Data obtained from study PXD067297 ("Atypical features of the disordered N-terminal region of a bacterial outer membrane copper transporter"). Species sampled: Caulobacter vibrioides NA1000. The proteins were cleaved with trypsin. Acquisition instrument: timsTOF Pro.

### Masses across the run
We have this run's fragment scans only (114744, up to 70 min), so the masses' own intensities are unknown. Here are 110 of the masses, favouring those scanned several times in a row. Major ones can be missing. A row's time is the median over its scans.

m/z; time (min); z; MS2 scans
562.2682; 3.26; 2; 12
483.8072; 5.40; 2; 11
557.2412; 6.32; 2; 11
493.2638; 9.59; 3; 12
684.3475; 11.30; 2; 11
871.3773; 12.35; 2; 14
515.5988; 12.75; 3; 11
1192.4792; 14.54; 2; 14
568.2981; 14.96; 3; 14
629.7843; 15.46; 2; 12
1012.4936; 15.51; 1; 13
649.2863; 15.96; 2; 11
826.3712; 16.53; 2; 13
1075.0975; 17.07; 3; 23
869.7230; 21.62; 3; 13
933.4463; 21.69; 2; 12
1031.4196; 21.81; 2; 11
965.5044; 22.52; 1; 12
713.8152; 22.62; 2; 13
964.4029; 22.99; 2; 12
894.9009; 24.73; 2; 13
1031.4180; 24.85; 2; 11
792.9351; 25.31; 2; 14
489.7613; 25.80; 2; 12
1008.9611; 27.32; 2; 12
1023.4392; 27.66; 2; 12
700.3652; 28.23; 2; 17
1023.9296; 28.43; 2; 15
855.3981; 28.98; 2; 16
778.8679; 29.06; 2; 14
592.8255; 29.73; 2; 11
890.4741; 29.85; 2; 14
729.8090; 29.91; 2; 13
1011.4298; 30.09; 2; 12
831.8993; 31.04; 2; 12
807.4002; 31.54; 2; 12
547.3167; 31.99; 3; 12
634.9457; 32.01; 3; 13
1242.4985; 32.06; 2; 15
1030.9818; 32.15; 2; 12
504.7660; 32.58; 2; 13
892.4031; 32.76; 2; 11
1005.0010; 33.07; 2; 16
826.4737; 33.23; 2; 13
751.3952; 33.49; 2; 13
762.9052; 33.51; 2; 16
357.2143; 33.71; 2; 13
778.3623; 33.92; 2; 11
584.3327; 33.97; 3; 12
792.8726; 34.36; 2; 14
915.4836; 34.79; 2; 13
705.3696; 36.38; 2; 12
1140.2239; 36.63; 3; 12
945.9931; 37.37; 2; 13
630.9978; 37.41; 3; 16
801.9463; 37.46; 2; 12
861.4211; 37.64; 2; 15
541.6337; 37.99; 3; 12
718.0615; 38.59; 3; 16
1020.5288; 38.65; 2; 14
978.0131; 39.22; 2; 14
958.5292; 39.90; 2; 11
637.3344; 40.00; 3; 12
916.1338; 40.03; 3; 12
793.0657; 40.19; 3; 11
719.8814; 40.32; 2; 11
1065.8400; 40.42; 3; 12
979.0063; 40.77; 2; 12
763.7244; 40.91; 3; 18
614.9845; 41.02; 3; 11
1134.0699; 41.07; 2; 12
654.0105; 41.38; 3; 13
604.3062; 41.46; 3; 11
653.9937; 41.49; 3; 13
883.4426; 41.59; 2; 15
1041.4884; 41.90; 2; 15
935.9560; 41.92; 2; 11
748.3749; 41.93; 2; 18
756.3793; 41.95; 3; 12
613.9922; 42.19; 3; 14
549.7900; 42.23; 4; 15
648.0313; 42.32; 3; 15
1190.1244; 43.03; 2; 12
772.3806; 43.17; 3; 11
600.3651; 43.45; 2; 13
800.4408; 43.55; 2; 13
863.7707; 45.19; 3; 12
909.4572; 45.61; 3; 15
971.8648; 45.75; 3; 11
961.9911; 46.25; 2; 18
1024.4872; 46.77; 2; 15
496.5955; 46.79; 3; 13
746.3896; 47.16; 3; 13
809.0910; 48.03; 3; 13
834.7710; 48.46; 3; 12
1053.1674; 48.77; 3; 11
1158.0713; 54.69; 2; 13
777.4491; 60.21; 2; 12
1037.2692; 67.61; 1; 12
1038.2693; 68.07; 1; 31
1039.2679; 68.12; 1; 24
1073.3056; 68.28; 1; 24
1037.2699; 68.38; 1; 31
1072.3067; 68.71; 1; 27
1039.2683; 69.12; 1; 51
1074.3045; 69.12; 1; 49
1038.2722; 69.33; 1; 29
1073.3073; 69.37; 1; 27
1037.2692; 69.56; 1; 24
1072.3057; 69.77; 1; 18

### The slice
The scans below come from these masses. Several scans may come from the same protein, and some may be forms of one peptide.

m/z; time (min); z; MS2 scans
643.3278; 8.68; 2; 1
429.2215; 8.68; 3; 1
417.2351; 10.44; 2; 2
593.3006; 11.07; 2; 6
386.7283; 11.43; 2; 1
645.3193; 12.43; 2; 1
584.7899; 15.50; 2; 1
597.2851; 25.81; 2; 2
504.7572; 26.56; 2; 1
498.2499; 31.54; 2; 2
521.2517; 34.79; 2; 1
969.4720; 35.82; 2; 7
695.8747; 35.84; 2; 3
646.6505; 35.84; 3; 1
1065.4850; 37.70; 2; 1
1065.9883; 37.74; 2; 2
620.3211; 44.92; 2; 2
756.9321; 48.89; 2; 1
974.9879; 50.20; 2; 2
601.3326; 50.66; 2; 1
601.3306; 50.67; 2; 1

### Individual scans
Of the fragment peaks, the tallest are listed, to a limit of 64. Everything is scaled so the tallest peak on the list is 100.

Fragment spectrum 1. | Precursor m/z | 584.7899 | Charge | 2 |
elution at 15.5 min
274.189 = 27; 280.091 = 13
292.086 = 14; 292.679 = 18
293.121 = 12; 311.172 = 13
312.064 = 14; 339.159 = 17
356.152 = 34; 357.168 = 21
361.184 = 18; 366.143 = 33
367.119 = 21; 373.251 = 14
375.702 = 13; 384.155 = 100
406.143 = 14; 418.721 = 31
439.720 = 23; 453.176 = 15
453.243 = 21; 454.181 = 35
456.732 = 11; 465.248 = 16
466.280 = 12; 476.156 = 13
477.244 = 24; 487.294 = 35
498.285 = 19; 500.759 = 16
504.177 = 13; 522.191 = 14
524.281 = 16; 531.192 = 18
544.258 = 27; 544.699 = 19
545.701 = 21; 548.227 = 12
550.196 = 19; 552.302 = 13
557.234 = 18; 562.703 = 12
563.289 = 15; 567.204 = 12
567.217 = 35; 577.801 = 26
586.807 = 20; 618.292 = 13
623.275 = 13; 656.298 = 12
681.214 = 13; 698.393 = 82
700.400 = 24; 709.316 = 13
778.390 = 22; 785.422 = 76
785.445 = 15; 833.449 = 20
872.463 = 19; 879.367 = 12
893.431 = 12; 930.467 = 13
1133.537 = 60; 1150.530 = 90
Possible sequences:
* (-17.03)-QQGSSNPNVVR (prob. 0.99)
Identified fragments: 274.189 is y2; 373.251 is y3; 487.294 is y4; 292.679 is y5 2+; 698.393 is y6; 785.422 is y7; 872.463 is y8; 465.248 is y9 2+; 384.155 is b4; 456.732 is y9-NH3 2+; 280.091 is b3-NH3; 366.143 is b4-H2O; 367.119 is b4-NH3; 453.176 is b5-H2O; 567.217 is b6-H2O; 311.172 is int(PNV)

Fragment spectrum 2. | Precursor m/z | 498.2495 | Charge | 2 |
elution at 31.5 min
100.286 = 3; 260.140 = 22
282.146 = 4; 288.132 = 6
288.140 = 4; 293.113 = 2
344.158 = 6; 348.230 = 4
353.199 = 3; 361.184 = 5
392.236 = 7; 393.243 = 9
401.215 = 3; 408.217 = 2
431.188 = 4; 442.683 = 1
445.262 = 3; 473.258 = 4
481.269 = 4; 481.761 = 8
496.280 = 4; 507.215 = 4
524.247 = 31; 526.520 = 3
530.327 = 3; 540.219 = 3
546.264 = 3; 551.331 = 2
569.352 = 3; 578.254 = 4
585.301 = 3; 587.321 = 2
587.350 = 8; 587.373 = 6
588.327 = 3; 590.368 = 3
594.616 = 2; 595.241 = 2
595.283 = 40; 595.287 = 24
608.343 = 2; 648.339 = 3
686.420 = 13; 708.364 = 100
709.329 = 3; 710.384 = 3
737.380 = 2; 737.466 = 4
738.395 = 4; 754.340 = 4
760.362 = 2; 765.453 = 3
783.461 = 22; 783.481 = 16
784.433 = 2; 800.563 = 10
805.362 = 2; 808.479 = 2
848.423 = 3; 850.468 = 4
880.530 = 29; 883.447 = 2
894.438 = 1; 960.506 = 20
Possible sequences:
* TWLAYADR (prob. 0.99)
Identified fragments: 361.184 is y3; 524.247 is y4; 595.283 is y5; 708.364 is y6; 894.438 is y7; 288.132 is b2; 401.215 is b3; 344.158 is y3-NH3; 507.215 is y4-NH3; 578.254 is y5-NH3; 260.140 is a2

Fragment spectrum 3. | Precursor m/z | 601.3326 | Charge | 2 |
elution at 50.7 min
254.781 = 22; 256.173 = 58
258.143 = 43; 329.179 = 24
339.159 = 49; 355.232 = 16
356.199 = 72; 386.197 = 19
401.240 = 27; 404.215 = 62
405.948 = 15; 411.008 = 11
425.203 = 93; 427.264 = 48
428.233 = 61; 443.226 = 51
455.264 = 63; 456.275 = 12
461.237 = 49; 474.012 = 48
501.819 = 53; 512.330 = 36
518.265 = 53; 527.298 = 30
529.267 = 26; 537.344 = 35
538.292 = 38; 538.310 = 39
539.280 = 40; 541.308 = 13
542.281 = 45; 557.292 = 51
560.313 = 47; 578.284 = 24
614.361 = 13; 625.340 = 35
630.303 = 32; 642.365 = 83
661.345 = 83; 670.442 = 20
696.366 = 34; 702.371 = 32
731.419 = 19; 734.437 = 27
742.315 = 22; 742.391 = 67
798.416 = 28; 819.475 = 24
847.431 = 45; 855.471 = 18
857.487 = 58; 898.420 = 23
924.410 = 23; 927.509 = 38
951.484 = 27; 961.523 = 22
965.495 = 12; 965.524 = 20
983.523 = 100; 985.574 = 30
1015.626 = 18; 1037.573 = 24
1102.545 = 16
Possible sequences:
* GAILWTVGQGLS (prob. 0.98)
Identified fragments: 404.215 is y4; 461.237 is y5; 560.313 is y6; 661.345 is y7; 847.431 is y8; 355.232 is b4; 541.308 is b5; 642.365 is b6; 983.523 is b10; 258.143 is y3-H2O; 386.197 is y4-H2O; 443.226 is y5-H2O; 965.524 is b10-H2O

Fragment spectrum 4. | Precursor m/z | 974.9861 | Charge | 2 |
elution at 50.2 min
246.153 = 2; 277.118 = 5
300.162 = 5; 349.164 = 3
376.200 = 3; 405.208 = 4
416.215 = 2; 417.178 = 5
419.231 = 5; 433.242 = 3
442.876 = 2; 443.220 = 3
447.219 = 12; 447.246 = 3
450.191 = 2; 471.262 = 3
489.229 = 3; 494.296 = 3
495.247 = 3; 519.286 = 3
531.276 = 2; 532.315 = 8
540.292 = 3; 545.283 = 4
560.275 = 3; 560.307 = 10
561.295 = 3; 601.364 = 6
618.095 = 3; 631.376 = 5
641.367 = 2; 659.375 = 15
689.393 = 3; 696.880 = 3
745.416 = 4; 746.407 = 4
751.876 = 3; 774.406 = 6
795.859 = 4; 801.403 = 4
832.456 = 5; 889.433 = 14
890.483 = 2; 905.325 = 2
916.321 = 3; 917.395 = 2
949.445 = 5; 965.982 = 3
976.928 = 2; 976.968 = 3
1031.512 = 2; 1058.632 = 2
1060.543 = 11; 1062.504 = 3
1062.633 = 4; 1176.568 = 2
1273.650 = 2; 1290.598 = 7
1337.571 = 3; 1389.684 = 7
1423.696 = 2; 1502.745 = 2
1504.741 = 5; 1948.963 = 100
Possible sequences:
* FEAVLVDDPMSGSLLEAR (prob. 0.99)
Identified fragments: 246.153 is y2; 601.364 is y5; 745.416 is y7; 832.456 is y8; 1060.543 is y10; 1290.598 is y12; 1389.684 is y13; 1502.745 is y14; 751.876 is y14 2+; 801.403 is y15 2+; 277.118 is b2; 447.219 is b4; 560.307 is b5; 659.375 is b6; 774.406 is b7; 889.433 is b8; 471.262 is y4-NH3; 641.367 is b6-H2O; 419.231 is a4; 532.315 is a5; 631.376 is a6; 746.407 is a7; 965.982 is p-H2O 2+; 1948.963 is p

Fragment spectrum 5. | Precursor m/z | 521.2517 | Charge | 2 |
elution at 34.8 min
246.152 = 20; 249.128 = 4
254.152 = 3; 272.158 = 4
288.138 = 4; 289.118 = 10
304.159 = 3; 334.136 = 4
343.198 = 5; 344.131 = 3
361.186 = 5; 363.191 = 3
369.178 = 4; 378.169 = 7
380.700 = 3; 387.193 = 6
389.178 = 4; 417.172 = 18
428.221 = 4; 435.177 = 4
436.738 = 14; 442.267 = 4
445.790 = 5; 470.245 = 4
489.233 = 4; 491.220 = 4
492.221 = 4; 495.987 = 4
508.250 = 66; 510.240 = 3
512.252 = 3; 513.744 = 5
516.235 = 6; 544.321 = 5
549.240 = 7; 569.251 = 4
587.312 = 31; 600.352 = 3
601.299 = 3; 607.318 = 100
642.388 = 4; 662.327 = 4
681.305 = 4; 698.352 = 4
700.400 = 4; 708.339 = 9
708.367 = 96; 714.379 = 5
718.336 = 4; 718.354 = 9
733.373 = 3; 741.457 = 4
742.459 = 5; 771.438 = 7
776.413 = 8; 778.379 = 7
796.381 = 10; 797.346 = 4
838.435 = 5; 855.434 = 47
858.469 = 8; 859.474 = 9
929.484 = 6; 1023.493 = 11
Possible sequences:
* GEFTVFDAR (prob. 0.99)
Identified fragments: 246.152 is y2; 361.186 is y3; 508.250 is y4; 607.318 is y5; 304.159 is y5 2+; 708.367 is y6; 855.434 is y7; 428.221 is y7 2+; 334.136 is b3; 491.220 is y4-NH3; 417.172 is b4-H2O; 516.235 is b5-H2O; 512.252 is p-H2O 2+
Probable second peptide in the scan: ALSALPDLSR (2+, m/z 521.80): 272.158 is b3; 343.198 is b4; 587.312 is y5; 700.400 is y6; 771.438 is y7; 858.469 is y8

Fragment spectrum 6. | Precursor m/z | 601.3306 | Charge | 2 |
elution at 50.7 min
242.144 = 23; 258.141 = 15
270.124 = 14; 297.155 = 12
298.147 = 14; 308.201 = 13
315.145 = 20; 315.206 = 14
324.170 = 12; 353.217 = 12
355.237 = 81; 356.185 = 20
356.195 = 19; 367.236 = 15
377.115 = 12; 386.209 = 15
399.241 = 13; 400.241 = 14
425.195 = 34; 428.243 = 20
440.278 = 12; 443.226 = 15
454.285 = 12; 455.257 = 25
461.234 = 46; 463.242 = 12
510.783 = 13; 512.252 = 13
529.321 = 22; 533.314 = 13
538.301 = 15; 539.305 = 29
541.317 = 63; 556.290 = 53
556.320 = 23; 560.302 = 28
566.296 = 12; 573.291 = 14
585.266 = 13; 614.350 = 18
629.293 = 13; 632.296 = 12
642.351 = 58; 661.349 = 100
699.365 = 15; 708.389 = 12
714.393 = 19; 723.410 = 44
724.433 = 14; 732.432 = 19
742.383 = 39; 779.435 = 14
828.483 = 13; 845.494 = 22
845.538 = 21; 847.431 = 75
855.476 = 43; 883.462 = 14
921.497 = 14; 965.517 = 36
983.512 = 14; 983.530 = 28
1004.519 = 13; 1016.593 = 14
Same precursor as scan 3 and at about the same time. Recurring here: scan 3's b4, b5, b10, y5, y6, y7 and y8.
Possible sequences:
* GAILWTVGQGLS (prob. 0.90)
Identified fragments: 461.234 is y5; 560.302 is y6; 661.349 is y7; 847.431 is y8; 355.237 is b4; 541.317 is b5; 983.530 is b10; 258.141 is y3-H2O; 443.226 is y5-H2O; 723.410 is b7-H2O; 965.517 is b10-H2O; 356.195 is int(GQGL)

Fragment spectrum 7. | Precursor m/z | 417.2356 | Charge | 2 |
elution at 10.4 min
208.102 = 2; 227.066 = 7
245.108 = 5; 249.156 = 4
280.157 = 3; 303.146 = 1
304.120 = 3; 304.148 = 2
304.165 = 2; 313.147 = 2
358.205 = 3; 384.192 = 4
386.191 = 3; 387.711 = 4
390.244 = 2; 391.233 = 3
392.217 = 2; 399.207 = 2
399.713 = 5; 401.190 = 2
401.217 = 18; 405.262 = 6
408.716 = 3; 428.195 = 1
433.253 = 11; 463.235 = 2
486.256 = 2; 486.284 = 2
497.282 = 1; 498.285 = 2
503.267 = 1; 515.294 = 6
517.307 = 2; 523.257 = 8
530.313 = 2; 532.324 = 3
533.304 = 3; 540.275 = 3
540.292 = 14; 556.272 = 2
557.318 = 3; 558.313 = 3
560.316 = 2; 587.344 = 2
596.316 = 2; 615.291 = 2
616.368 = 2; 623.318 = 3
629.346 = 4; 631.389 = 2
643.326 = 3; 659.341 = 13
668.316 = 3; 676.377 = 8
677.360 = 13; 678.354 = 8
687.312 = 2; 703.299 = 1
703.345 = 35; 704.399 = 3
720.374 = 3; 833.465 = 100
Possible sequences: no confident match

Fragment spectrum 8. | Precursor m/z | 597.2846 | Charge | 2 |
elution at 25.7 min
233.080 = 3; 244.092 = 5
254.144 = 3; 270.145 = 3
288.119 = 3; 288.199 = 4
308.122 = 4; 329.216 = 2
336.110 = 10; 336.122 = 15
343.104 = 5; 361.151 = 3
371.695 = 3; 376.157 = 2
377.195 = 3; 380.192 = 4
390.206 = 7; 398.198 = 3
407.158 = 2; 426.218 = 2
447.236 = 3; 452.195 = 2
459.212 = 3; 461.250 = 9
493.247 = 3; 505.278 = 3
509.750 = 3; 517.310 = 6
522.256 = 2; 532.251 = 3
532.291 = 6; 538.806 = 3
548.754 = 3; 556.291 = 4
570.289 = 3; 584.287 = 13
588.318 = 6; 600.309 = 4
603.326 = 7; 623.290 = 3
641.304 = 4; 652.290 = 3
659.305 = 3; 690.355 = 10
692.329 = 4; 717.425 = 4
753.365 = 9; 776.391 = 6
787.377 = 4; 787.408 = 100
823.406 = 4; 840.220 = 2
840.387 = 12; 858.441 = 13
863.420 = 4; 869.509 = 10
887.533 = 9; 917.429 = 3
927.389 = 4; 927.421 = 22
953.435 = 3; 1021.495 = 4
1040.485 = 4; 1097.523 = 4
Possible sequences:
* GDYAPSAAAWGK (prob. 0.99)
Identified fragments: 390.206 is y3; 461.250 is y4; 532.291 is y5; 603.326 is y6; 690.355 is y7; 787.408 is y8; 858.441 is y9; 1021.495 is y10; 336.122 is b3; 407.158 is b4; 308.122 is a3

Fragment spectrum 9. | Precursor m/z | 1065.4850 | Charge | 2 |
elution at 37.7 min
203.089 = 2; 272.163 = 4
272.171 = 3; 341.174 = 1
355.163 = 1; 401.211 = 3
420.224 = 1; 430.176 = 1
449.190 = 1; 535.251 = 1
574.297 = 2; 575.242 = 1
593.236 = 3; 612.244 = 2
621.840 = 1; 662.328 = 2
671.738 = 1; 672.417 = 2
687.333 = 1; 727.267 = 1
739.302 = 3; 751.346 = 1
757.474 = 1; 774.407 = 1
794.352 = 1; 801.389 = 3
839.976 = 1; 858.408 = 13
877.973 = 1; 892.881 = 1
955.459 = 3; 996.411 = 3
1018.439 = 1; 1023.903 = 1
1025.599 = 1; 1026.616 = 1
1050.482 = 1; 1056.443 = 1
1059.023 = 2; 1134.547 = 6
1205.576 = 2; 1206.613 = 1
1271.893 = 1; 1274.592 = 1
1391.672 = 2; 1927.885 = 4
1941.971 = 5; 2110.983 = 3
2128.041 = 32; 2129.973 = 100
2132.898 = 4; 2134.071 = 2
Possible sequences:
* MASTGYQWAYLGNNTAEPR (prob. 0.99)
Identified fragments: 272.171 is y2; 401.211 is y3; 687.333 is y6; 801.389 is y7; 858.408 is y8; 1134.547 is y10; 1205.576 is y11; 1391.672 is y12; 1927.885 is y17; 739.302 is b7; 996.411 is b9; 751.346 is y13-H2O 2+; 955.459 is y17-H2O 2+; 430.176 is b5-H2O; 593.236 is b6-H2O

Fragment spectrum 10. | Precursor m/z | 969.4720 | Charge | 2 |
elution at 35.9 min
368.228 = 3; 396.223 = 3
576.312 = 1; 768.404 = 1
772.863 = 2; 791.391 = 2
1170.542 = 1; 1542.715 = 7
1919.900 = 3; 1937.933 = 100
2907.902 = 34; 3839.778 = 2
Possible sequences:
* APNLPQFYSEGASVSNTR (prob. 0.60)
Identified fragments: 576.312 is y5; 791.391 is y8; 1170.542 is y11; 1542.715 is y14; 396.223 is b4; 768.404 is b7; 368.228 is a4; 1937.933 is p

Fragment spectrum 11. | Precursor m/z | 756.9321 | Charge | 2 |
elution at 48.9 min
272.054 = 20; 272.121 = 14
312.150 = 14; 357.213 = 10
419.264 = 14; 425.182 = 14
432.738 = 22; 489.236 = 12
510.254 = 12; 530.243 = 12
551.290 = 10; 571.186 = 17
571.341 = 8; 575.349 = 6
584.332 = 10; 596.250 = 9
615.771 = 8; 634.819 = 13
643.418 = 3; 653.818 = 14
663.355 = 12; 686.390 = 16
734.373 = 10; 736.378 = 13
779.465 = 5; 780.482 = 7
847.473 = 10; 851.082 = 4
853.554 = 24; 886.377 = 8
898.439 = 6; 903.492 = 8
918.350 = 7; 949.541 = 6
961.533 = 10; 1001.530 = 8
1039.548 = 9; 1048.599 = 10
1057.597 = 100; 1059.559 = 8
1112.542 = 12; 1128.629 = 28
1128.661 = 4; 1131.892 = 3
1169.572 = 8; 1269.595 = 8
Possible sequences:
* AALEAPILAMGIGSAK (prob. 0.90)
Identified fragments: 663.355 is y7; 734.373 is y8; 847.473 is y9; 1057.597 is y11; 1128.629 is y12; 779.465 is b8

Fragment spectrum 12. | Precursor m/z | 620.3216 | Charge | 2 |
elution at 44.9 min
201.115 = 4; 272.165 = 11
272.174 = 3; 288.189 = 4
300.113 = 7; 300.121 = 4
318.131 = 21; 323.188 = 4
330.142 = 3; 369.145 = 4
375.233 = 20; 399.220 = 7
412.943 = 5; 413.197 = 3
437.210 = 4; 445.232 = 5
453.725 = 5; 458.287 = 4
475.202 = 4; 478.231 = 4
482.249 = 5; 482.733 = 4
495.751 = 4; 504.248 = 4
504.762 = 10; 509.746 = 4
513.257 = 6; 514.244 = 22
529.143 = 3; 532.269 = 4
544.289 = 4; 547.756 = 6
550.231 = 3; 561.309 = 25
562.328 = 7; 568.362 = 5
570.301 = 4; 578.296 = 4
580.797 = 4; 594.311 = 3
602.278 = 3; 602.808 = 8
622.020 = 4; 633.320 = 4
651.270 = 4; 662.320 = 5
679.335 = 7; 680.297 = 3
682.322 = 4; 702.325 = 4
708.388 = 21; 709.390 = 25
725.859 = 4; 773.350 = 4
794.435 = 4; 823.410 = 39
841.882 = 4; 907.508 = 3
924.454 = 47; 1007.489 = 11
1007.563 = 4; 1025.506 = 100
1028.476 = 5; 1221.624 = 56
Possible sequences:
* TLTTDFWSIR (prob. 0.99)
Identified fragments: 375.233 is y3; 561.309 is y4; 708.388 is y5; 823.410 is y6; 924.454 is y7; 1025.506 is y8; 513.257 is y8 2+; 532.269 is b5; 679.335 is b6; 544.289 is y4-NH3; 453.725 is y7-H2O 2+; 1007.489 is y8-H2O; 504.248 is y8-H2O 2+; 399.220 is b4-H2O; 514.244 is b5-H2O; 288.189 is a3; 300.121 is int(TTD-H2O); 318.131 is int(TTD); 550.231 is int(TDFW)

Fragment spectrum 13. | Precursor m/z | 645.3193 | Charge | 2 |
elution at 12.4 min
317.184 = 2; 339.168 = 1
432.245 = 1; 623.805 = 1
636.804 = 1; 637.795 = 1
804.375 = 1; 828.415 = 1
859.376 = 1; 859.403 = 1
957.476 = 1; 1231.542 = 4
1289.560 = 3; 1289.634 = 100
Possible sequences:
* TLDRDGAEVADK (prob. 0.90)
Identified fragments: 432.245 is y4; 804.375 is y8; 957.476 is b9; 636.804 is p-NH3 2+; 1289.634 is p

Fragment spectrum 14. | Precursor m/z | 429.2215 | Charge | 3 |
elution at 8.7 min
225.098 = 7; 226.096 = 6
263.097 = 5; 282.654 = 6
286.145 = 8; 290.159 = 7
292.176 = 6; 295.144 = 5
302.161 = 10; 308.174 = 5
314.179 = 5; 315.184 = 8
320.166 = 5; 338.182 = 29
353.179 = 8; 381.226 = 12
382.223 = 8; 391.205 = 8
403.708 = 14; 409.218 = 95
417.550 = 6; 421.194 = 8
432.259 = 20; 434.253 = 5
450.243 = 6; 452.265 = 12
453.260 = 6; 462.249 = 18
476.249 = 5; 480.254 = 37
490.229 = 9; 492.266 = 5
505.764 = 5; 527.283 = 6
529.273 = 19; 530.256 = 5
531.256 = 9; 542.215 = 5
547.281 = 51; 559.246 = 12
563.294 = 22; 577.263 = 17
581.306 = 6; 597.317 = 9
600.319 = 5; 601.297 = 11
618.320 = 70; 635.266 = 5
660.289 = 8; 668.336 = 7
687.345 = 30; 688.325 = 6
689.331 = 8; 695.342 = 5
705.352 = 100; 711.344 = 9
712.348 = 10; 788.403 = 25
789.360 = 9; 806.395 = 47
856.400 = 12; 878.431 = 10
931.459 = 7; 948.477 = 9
Possible sequences:
* HSLAATSADREK (prob. 0.99)
Identified fragments: 432.259 is y3; 547.281 is y4; 618.320 is y5; 705.352 is y6; 353.179 is y6 2+; 806.395 is y7; 403.708 is y7 2+; 948.477 is y9; 225.098 is b2; 338.182 is b3; 409.218 is b4; 480.254 is b5; 581.306 is b6; 668.336 is b7; 505.764 is b10 2+; 529.273 is y4-H2O; 530.256 is y4-NH3; 600.319 is y5-H2O; 601.297 is y5-NH3; 687.345 is y6-H2O; 688.325 is y6-NH3; 788.403 is y7-H2O; 789.360 is y7-NH3; 931.459 is y9-NH3; 320.166 is b3-H2O; 391.205 is b4-H2O; 462.249 is b5-H2O; 563.294 is b6-H2O; 381.226 is a4; 452.265 is a5

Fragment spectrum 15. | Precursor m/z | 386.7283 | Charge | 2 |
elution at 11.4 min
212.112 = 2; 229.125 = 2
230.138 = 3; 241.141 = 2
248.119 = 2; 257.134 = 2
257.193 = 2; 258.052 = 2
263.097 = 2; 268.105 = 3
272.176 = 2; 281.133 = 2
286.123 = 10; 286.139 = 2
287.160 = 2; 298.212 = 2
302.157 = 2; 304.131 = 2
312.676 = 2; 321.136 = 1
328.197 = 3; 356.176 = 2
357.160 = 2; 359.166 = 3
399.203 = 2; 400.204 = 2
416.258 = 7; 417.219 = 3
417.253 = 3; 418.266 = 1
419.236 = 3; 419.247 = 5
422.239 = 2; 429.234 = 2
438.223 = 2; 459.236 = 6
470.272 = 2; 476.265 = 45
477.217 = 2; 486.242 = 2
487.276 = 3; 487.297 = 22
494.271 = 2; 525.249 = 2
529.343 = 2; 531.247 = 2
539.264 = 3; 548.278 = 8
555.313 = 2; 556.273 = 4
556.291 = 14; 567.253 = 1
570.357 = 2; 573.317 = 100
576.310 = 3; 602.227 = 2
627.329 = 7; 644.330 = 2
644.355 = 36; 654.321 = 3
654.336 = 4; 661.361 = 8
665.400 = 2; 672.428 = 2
Possible sequences:
* KAPGMIR (prob. 0.95)
Identified fragments: 419.247 is y3; 476.265 is y4; 573.317 is y5; 287.160 is y5 2+; 644.355 is y6; 459.236 is y4-NH3; 556.291 is y5-NH3; 627.329 is y6-NH3; 286.123 is int(PGM); 357.160 is int(APGM); 399.203 is int(PGMI)

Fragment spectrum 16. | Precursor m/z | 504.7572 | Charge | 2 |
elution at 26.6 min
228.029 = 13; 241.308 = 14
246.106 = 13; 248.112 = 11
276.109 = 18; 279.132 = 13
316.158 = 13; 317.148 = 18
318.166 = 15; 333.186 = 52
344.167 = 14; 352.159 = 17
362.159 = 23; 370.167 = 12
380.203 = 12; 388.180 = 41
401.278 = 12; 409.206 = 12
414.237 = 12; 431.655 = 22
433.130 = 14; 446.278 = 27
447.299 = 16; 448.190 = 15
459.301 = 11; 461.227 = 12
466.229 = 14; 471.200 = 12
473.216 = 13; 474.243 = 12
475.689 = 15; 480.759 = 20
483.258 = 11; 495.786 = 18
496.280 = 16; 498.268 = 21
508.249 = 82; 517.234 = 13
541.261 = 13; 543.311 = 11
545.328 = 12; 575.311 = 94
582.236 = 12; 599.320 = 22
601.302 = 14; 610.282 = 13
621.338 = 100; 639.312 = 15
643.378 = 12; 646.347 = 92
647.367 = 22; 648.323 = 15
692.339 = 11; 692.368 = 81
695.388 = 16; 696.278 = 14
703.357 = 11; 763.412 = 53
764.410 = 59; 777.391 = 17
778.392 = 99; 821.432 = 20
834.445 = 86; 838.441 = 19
Possible sequences:
* SSAAALEGFR (prob. 0.99)
Identified fragments: 508.249 is y4; 621.338 is y5; 692.368 is y6; 763.412 is y7; 834.445 is y8; 246.106 is b3; 317.148 is b4; 388.180 is b5; 409.206 is y8-NH3 2+; 370.167 is b5-H2O; 483.258 is b6-H2O
Probable second peptide in the scan: EVMAELTGR (2+, m/z 503.25): 333.186 is y3; 575.311 is y5; 646.347 is y6; 777.391 is y7

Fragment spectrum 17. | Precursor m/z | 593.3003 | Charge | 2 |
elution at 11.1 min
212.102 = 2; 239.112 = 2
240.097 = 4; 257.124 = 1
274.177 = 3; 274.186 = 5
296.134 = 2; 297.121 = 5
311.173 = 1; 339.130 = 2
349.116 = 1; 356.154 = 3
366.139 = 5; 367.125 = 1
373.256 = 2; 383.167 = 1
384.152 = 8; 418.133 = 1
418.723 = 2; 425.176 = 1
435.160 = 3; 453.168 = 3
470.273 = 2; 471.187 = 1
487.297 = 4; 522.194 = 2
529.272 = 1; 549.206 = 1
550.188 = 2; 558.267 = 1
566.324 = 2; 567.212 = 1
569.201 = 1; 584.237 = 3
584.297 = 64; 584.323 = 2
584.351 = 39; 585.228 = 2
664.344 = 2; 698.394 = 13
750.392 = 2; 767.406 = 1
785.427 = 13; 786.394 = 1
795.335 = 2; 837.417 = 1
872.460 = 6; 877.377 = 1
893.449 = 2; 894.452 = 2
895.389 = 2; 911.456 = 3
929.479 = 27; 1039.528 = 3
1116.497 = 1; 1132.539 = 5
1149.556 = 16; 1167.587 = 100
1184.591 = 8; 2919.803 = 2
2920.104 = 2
Compared with scan 1, the neutral mass is about 17.02 Da heavier. Recurring here: scan 1's y2, y3, y4, y6, y7 and y8.
Possible sequences:
* QQGSSNPNVVR (prob. 0.99)
Identified fragments: 274.186 is y2; 373.256 is y3; 487.297 is y4; 584.351 is y5; 698.394 is y6; 785.427 is y7; 872.460 is y8; 929.479 is y9; 529.272 is y10 2+; 257.124 is b2; 470.273 is y4-NH3; 1039.528 is y10-H2O; 239.112 is b2-H2O; 240.097 is b2-NH3; 296.134 is b3-H2O; 297.121 is b3-NH3; 383.167 is b4-H2O; 384.152 is b4-NH3; 471.187 is b5-NH3; 584.237 is b6-H2O; 585.228 is b6-NH3; 795.335 is b8-H2O; 895.389 is b9-NH3; 584.297 is p-H2O 2+; 212.102 is int(NP); 311.173 is int(PNV)

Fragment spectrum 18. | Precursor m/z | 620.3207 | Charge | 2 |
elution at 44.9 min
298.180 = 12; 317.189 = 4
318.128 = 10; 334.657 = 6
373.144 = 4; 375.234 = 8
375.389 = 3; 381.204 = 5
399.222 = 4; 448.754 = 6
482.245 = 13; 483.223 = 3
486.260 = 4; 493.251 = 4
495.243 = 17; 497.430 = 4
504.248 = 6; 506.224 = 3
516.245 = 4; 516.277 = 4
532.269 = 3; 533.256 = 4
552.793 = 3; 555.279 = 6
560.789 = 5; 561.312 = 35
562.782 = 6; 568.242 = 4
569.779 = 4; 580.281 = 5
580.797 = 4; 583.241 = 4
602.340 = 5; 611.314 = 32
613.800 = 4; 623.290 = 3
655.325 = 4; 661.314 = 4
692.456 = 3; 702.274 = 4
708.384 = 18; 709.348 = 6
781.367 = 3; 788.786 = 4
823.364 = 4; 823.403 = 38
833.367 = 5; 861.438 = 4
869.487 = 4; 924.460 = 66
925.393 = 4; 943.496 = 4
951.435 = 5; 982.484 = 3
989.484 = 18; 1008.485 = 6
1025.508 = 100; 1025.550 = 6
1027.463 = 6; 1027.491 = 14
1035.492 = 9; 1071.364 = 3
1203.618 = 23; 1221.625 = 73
Same precursor as scan 12 and at about the same time. Recurring here: scan 12's b5, y3, y4, y5, y6, y7 and y8.
Possible sequences:
* TLTTDFWSIR (prob. 0.99)
Identified fragments: 375.234 is y3; 561.312 is y4; 708.384 is y5; 823.403 is y6; 924.460 is y7; 1025.508 is y8; 532.269 is b5; 1008.485 is y8-NH3; 504.248 is y8-H2O 2+; 560.789 is y9-H2O 2+; 298.180 is b3-H2O; 399.222 is b4-H2O; 661.314 is b6-H2O; 611.314 is p-H2O 2+; 318.128 is int(TTD)

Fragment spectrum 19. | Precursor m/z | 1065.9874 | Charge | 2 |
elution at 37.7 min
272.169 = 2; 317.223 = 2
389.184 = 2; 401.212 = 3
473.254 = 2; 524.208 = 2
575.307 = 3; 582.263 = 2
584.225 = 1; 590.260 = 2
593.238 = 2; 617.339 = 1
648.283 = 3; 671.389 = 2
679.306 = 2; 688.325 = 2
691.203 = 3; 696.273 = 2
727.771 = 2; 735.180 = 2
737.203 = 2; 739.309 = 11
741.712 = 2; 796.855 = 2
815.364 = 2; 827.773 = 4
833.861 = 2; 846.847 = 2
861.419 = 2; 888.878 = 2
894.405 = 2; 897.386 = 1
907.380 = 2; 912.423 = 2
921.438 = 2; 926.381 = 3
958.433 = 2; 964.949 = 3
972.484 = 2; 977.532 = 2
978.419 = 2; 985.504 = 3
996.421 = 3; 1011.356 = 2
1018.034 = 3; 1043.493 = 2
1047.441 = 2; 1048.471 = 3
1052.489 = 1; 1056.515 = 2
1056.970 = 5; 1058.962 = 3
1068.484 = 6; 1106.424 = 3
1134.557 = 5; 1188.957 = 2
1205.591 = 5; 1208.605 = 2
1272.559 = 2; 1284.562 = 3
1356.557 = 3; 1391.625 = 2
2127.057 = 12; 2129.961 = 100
Possible sequences:
* MASTGYQWAYLGNNTAEPR at M+1 (prob. 0.80)
Identified fragments: 272.169 is y2; 401.212 is y3; 1134.557 is y10; 1205.591 is y11; 739.309 is b7; 996.421 is b9; 1272.559 is b11; 861.419 is y15-H2O 2+; 912.423 is y16-NH3 2+; 593.238 is b6-H2O; 907.380 is b8-H2O; 978.419 is b9-H2O; 1056.970 is p-NH3 2+; 2129.961 is p

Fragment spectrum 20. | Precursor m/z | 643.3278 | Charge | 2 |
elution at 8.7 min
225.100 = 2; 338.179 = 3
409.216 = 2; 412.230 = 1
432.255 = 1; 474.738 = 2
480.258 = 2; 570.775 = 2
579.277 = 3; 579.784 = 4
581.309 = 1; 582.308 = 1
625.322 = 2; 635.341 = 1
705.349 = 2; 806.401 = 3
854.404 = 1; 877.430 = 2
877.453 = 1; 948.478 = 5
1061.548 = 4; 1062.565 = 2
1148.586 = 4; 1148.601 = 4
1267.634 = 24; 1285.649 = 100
The same neutral mass as scan 14, in a different charge state and at about the same time. Recurring here: that scan's b3, b4, b5, b6, y3, y6, y7 and y9.
Possible sequences:
* HSLAATSADREK (prob. 0.99)
Identified fragments: 432.255 is y3; 705.349 is y6; 806.401 is y7; 877.430 is y8; 948.478 is y9; 474.738 is y9 2+; 1061.548 is y10; 1148.586 is y11; 225.100 is b2; 338.179 is b3; 409.216 is b4; 480.258 is b5; 581.309 is b6; 854.404 is b9; 1285.649 is p

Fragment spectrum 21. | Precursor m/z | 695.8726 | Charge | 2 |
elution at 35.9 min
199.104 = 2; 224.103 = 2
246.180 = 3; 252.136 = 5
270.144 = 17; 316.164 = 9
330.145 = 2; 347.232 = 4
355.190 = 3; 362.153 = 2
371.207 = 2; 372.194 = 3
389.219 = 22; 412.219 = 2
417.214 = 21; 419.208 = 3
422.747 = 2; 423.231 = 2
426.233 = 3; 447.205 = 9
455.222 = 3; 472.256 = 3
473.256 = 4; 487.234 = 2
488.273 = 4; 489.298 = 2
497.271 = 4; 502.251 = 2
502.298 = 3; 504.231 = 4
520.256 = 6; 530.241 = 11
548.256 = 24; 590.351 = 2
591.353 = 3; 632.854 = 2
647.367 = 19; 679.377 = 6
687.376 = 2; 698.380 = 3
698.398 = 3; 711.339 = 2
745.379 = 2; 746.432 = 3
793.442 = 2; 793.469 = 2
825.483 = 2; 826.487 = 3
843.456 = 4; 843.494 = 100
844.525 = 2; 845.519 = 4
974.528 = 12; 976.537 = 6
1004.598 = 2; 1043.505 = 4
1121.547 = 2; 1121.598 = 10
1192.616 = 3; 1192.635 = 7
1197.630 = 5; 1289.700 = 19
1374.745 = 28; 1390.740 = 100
Possible sequences:
* TPAFMPVGTAATVK (prob. 0.99)
Identified fragments: 246.180 is y2; 347.232 is y3; 489.298 is y5; 590.351 is y6; 647.367 is y7; 746.432 is y8; 843.494 is y9; 974.528 is y10; 1121.598 is y11; 1192.635 is y12; 1289.700 is y13; 199.104 is b2; 270.144 is b3; 417.214 is b4; 548.256 is b5; 825.483 is y9-H2O; 252.136 is b3-H2O; 530.241 is b5-H2O; 389.219 is a4; 520.256 is a5; 1390.740 is p; 316.164 is int(PAF); 426.233 is int(PVGTA); 447.205 is int(PAFM); 497.271 is int(PVGTAA); 826.487 is y9-H2O M+1

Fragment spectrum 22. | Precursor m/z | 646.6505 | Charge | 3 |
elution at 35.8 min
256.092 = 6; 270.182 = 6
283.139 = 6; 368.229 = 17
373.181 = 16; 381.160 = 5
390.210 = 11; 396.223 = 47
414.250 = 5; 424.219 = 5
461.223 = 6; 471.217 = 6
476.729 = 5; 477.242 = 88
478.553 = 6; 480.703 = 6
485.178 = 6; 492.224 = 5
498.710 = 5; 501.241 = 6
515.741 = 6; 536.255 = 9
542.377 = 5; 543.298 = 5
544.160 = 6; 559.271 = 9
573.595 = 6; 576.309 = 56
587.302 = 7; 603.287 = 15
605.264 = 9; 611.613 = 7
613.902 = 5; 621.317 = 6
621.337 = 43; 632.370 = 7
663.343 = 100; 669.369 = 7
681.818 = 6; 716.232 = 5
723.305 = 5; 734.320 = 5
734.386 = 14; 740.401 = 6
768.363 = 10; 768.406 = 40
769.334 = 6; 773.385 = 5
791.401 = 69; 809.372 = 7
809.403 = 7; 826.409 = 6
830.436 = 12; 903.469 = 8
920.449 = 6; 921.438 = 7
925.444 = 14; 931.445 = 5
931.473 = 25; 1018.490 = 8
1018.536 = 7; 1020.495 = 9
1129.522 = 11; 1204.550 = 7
Possible sequences:
* APNLPQFYSEGASVSNTR (prob. 0.99)
Identified fragments: 390.210 is y3; 477.242 is y4; 576.309 is y5; 663.343 is y6; 734.386 is y7; 791.401 is y8; 920.449 is y9; 283.139 is b3; 396.223 is b4; 621.337 is b6; 768.406 is b7; 931.473 is b8; 1018.490 is b9; 1204.550 is b11; 373.181 is y3-NH3; 773.385 is y8-H2O; 925.444 is y17-NH3 2+; 1129.522 is b10-H2O; 368.229 is a4; 903.469 is a8; 536.255 is int(PQFY)

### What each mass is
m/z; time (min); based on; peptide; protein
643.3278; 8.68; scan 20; HSLAATSADREK; Lipoprotein (A0A0H3CB94)
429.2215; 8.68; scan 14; HSLAATSADREK; Lipoprotein (A0A0H3CB94)
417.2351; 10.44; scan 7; unknown; -
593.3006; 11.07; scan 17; QQGSSNPNVVR; TonB-dependent outer membrane receptor (A0A0H3C8G9)
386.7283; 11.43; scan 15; KAPGMIR; murJ
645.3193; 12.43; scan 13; TLDRDGAEVADK; murJ
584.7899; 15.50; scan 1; (-17.03)-QQGSSNPNVVR; TonB-dependent outer membrane receptor (A0A0H3C8G9)
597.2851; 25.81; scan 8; GDYAPSAAAWGK; murJ
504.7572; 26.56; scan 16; SSAAALEGFR; Lipoprotein (A0A0H3CB94)
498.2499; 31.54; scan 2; TWLAYADR; murJ
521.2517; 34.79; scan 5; GEFTVFDAR; murJ
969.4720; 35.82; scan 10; APNLPQFYSEGASVSNTR (uncertain); TonB-dependent outer membrane receptor (A0A0H3C8G9), if the peptide is right
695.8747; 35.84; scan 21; TPAFMPVGTAATVK; tgt
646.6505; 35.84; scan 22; APNLPQFYSEGASVSNTR; TonB-dependent outer membrane receptor (A0A0H3C8G9)
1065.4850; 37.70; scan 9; MASTGYQWAYLGNNTAEPR; Lipoprotein (A0A0H3CB94)
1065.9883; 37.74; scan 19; MASTGYQWAYLGNNTAEPR at M+1 (uncertain); Lipoprotein (A0A0H3CB94), if the peptide is right
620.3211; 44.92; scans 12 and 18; TLTTDFWSIR; TonB-dependent outer membrane receptor (A0A0H3C8G9)
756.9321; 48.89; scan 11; AALEAPILAMGIGSAK; murJ
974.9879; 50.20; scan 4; FEAVLVDDPMSGSLLEAR; Lipoprotein (A0A0H3CB94)
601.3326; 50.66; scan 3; GAILWTVGQGLS; TonB-dependent outer membrane receptor (A0A0H3C8G9)
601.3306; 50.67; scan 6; GAILWTVGQGLS; TonB-dependent outer membrane receptor (A0A0H3C8G9)

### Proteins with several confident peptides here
- Scans 1, 3, 6, 12, 17, 18 and 22: 4 peptides of TonB-dependent outer membrane receptor (CCNA_01034, A0A0H3C8G9). These scans cover residues 753-764, 775-792, 850-859 and 881-891 of its 1094 residues. Scan 10 may belong here too.
- Scans 2, 5, 8, 11, 13 and 15: 6 peptides of Probable lipid II flippase MurJ (murJ, Q9AC04). These scans cover residues 27-33, 101-112, 291-298, 368-376, 461-472 and 495-510 of its 550 residues.
- Scans 4, 9, 14, 16 and 20: 4 peptides of Lipoprotein (CCNA_02146, A0A0H3CB94). These scans cover residues 25-43, 90-107, 110-119 and 133-144 of its 154 residues. Scan 19 may belong here too.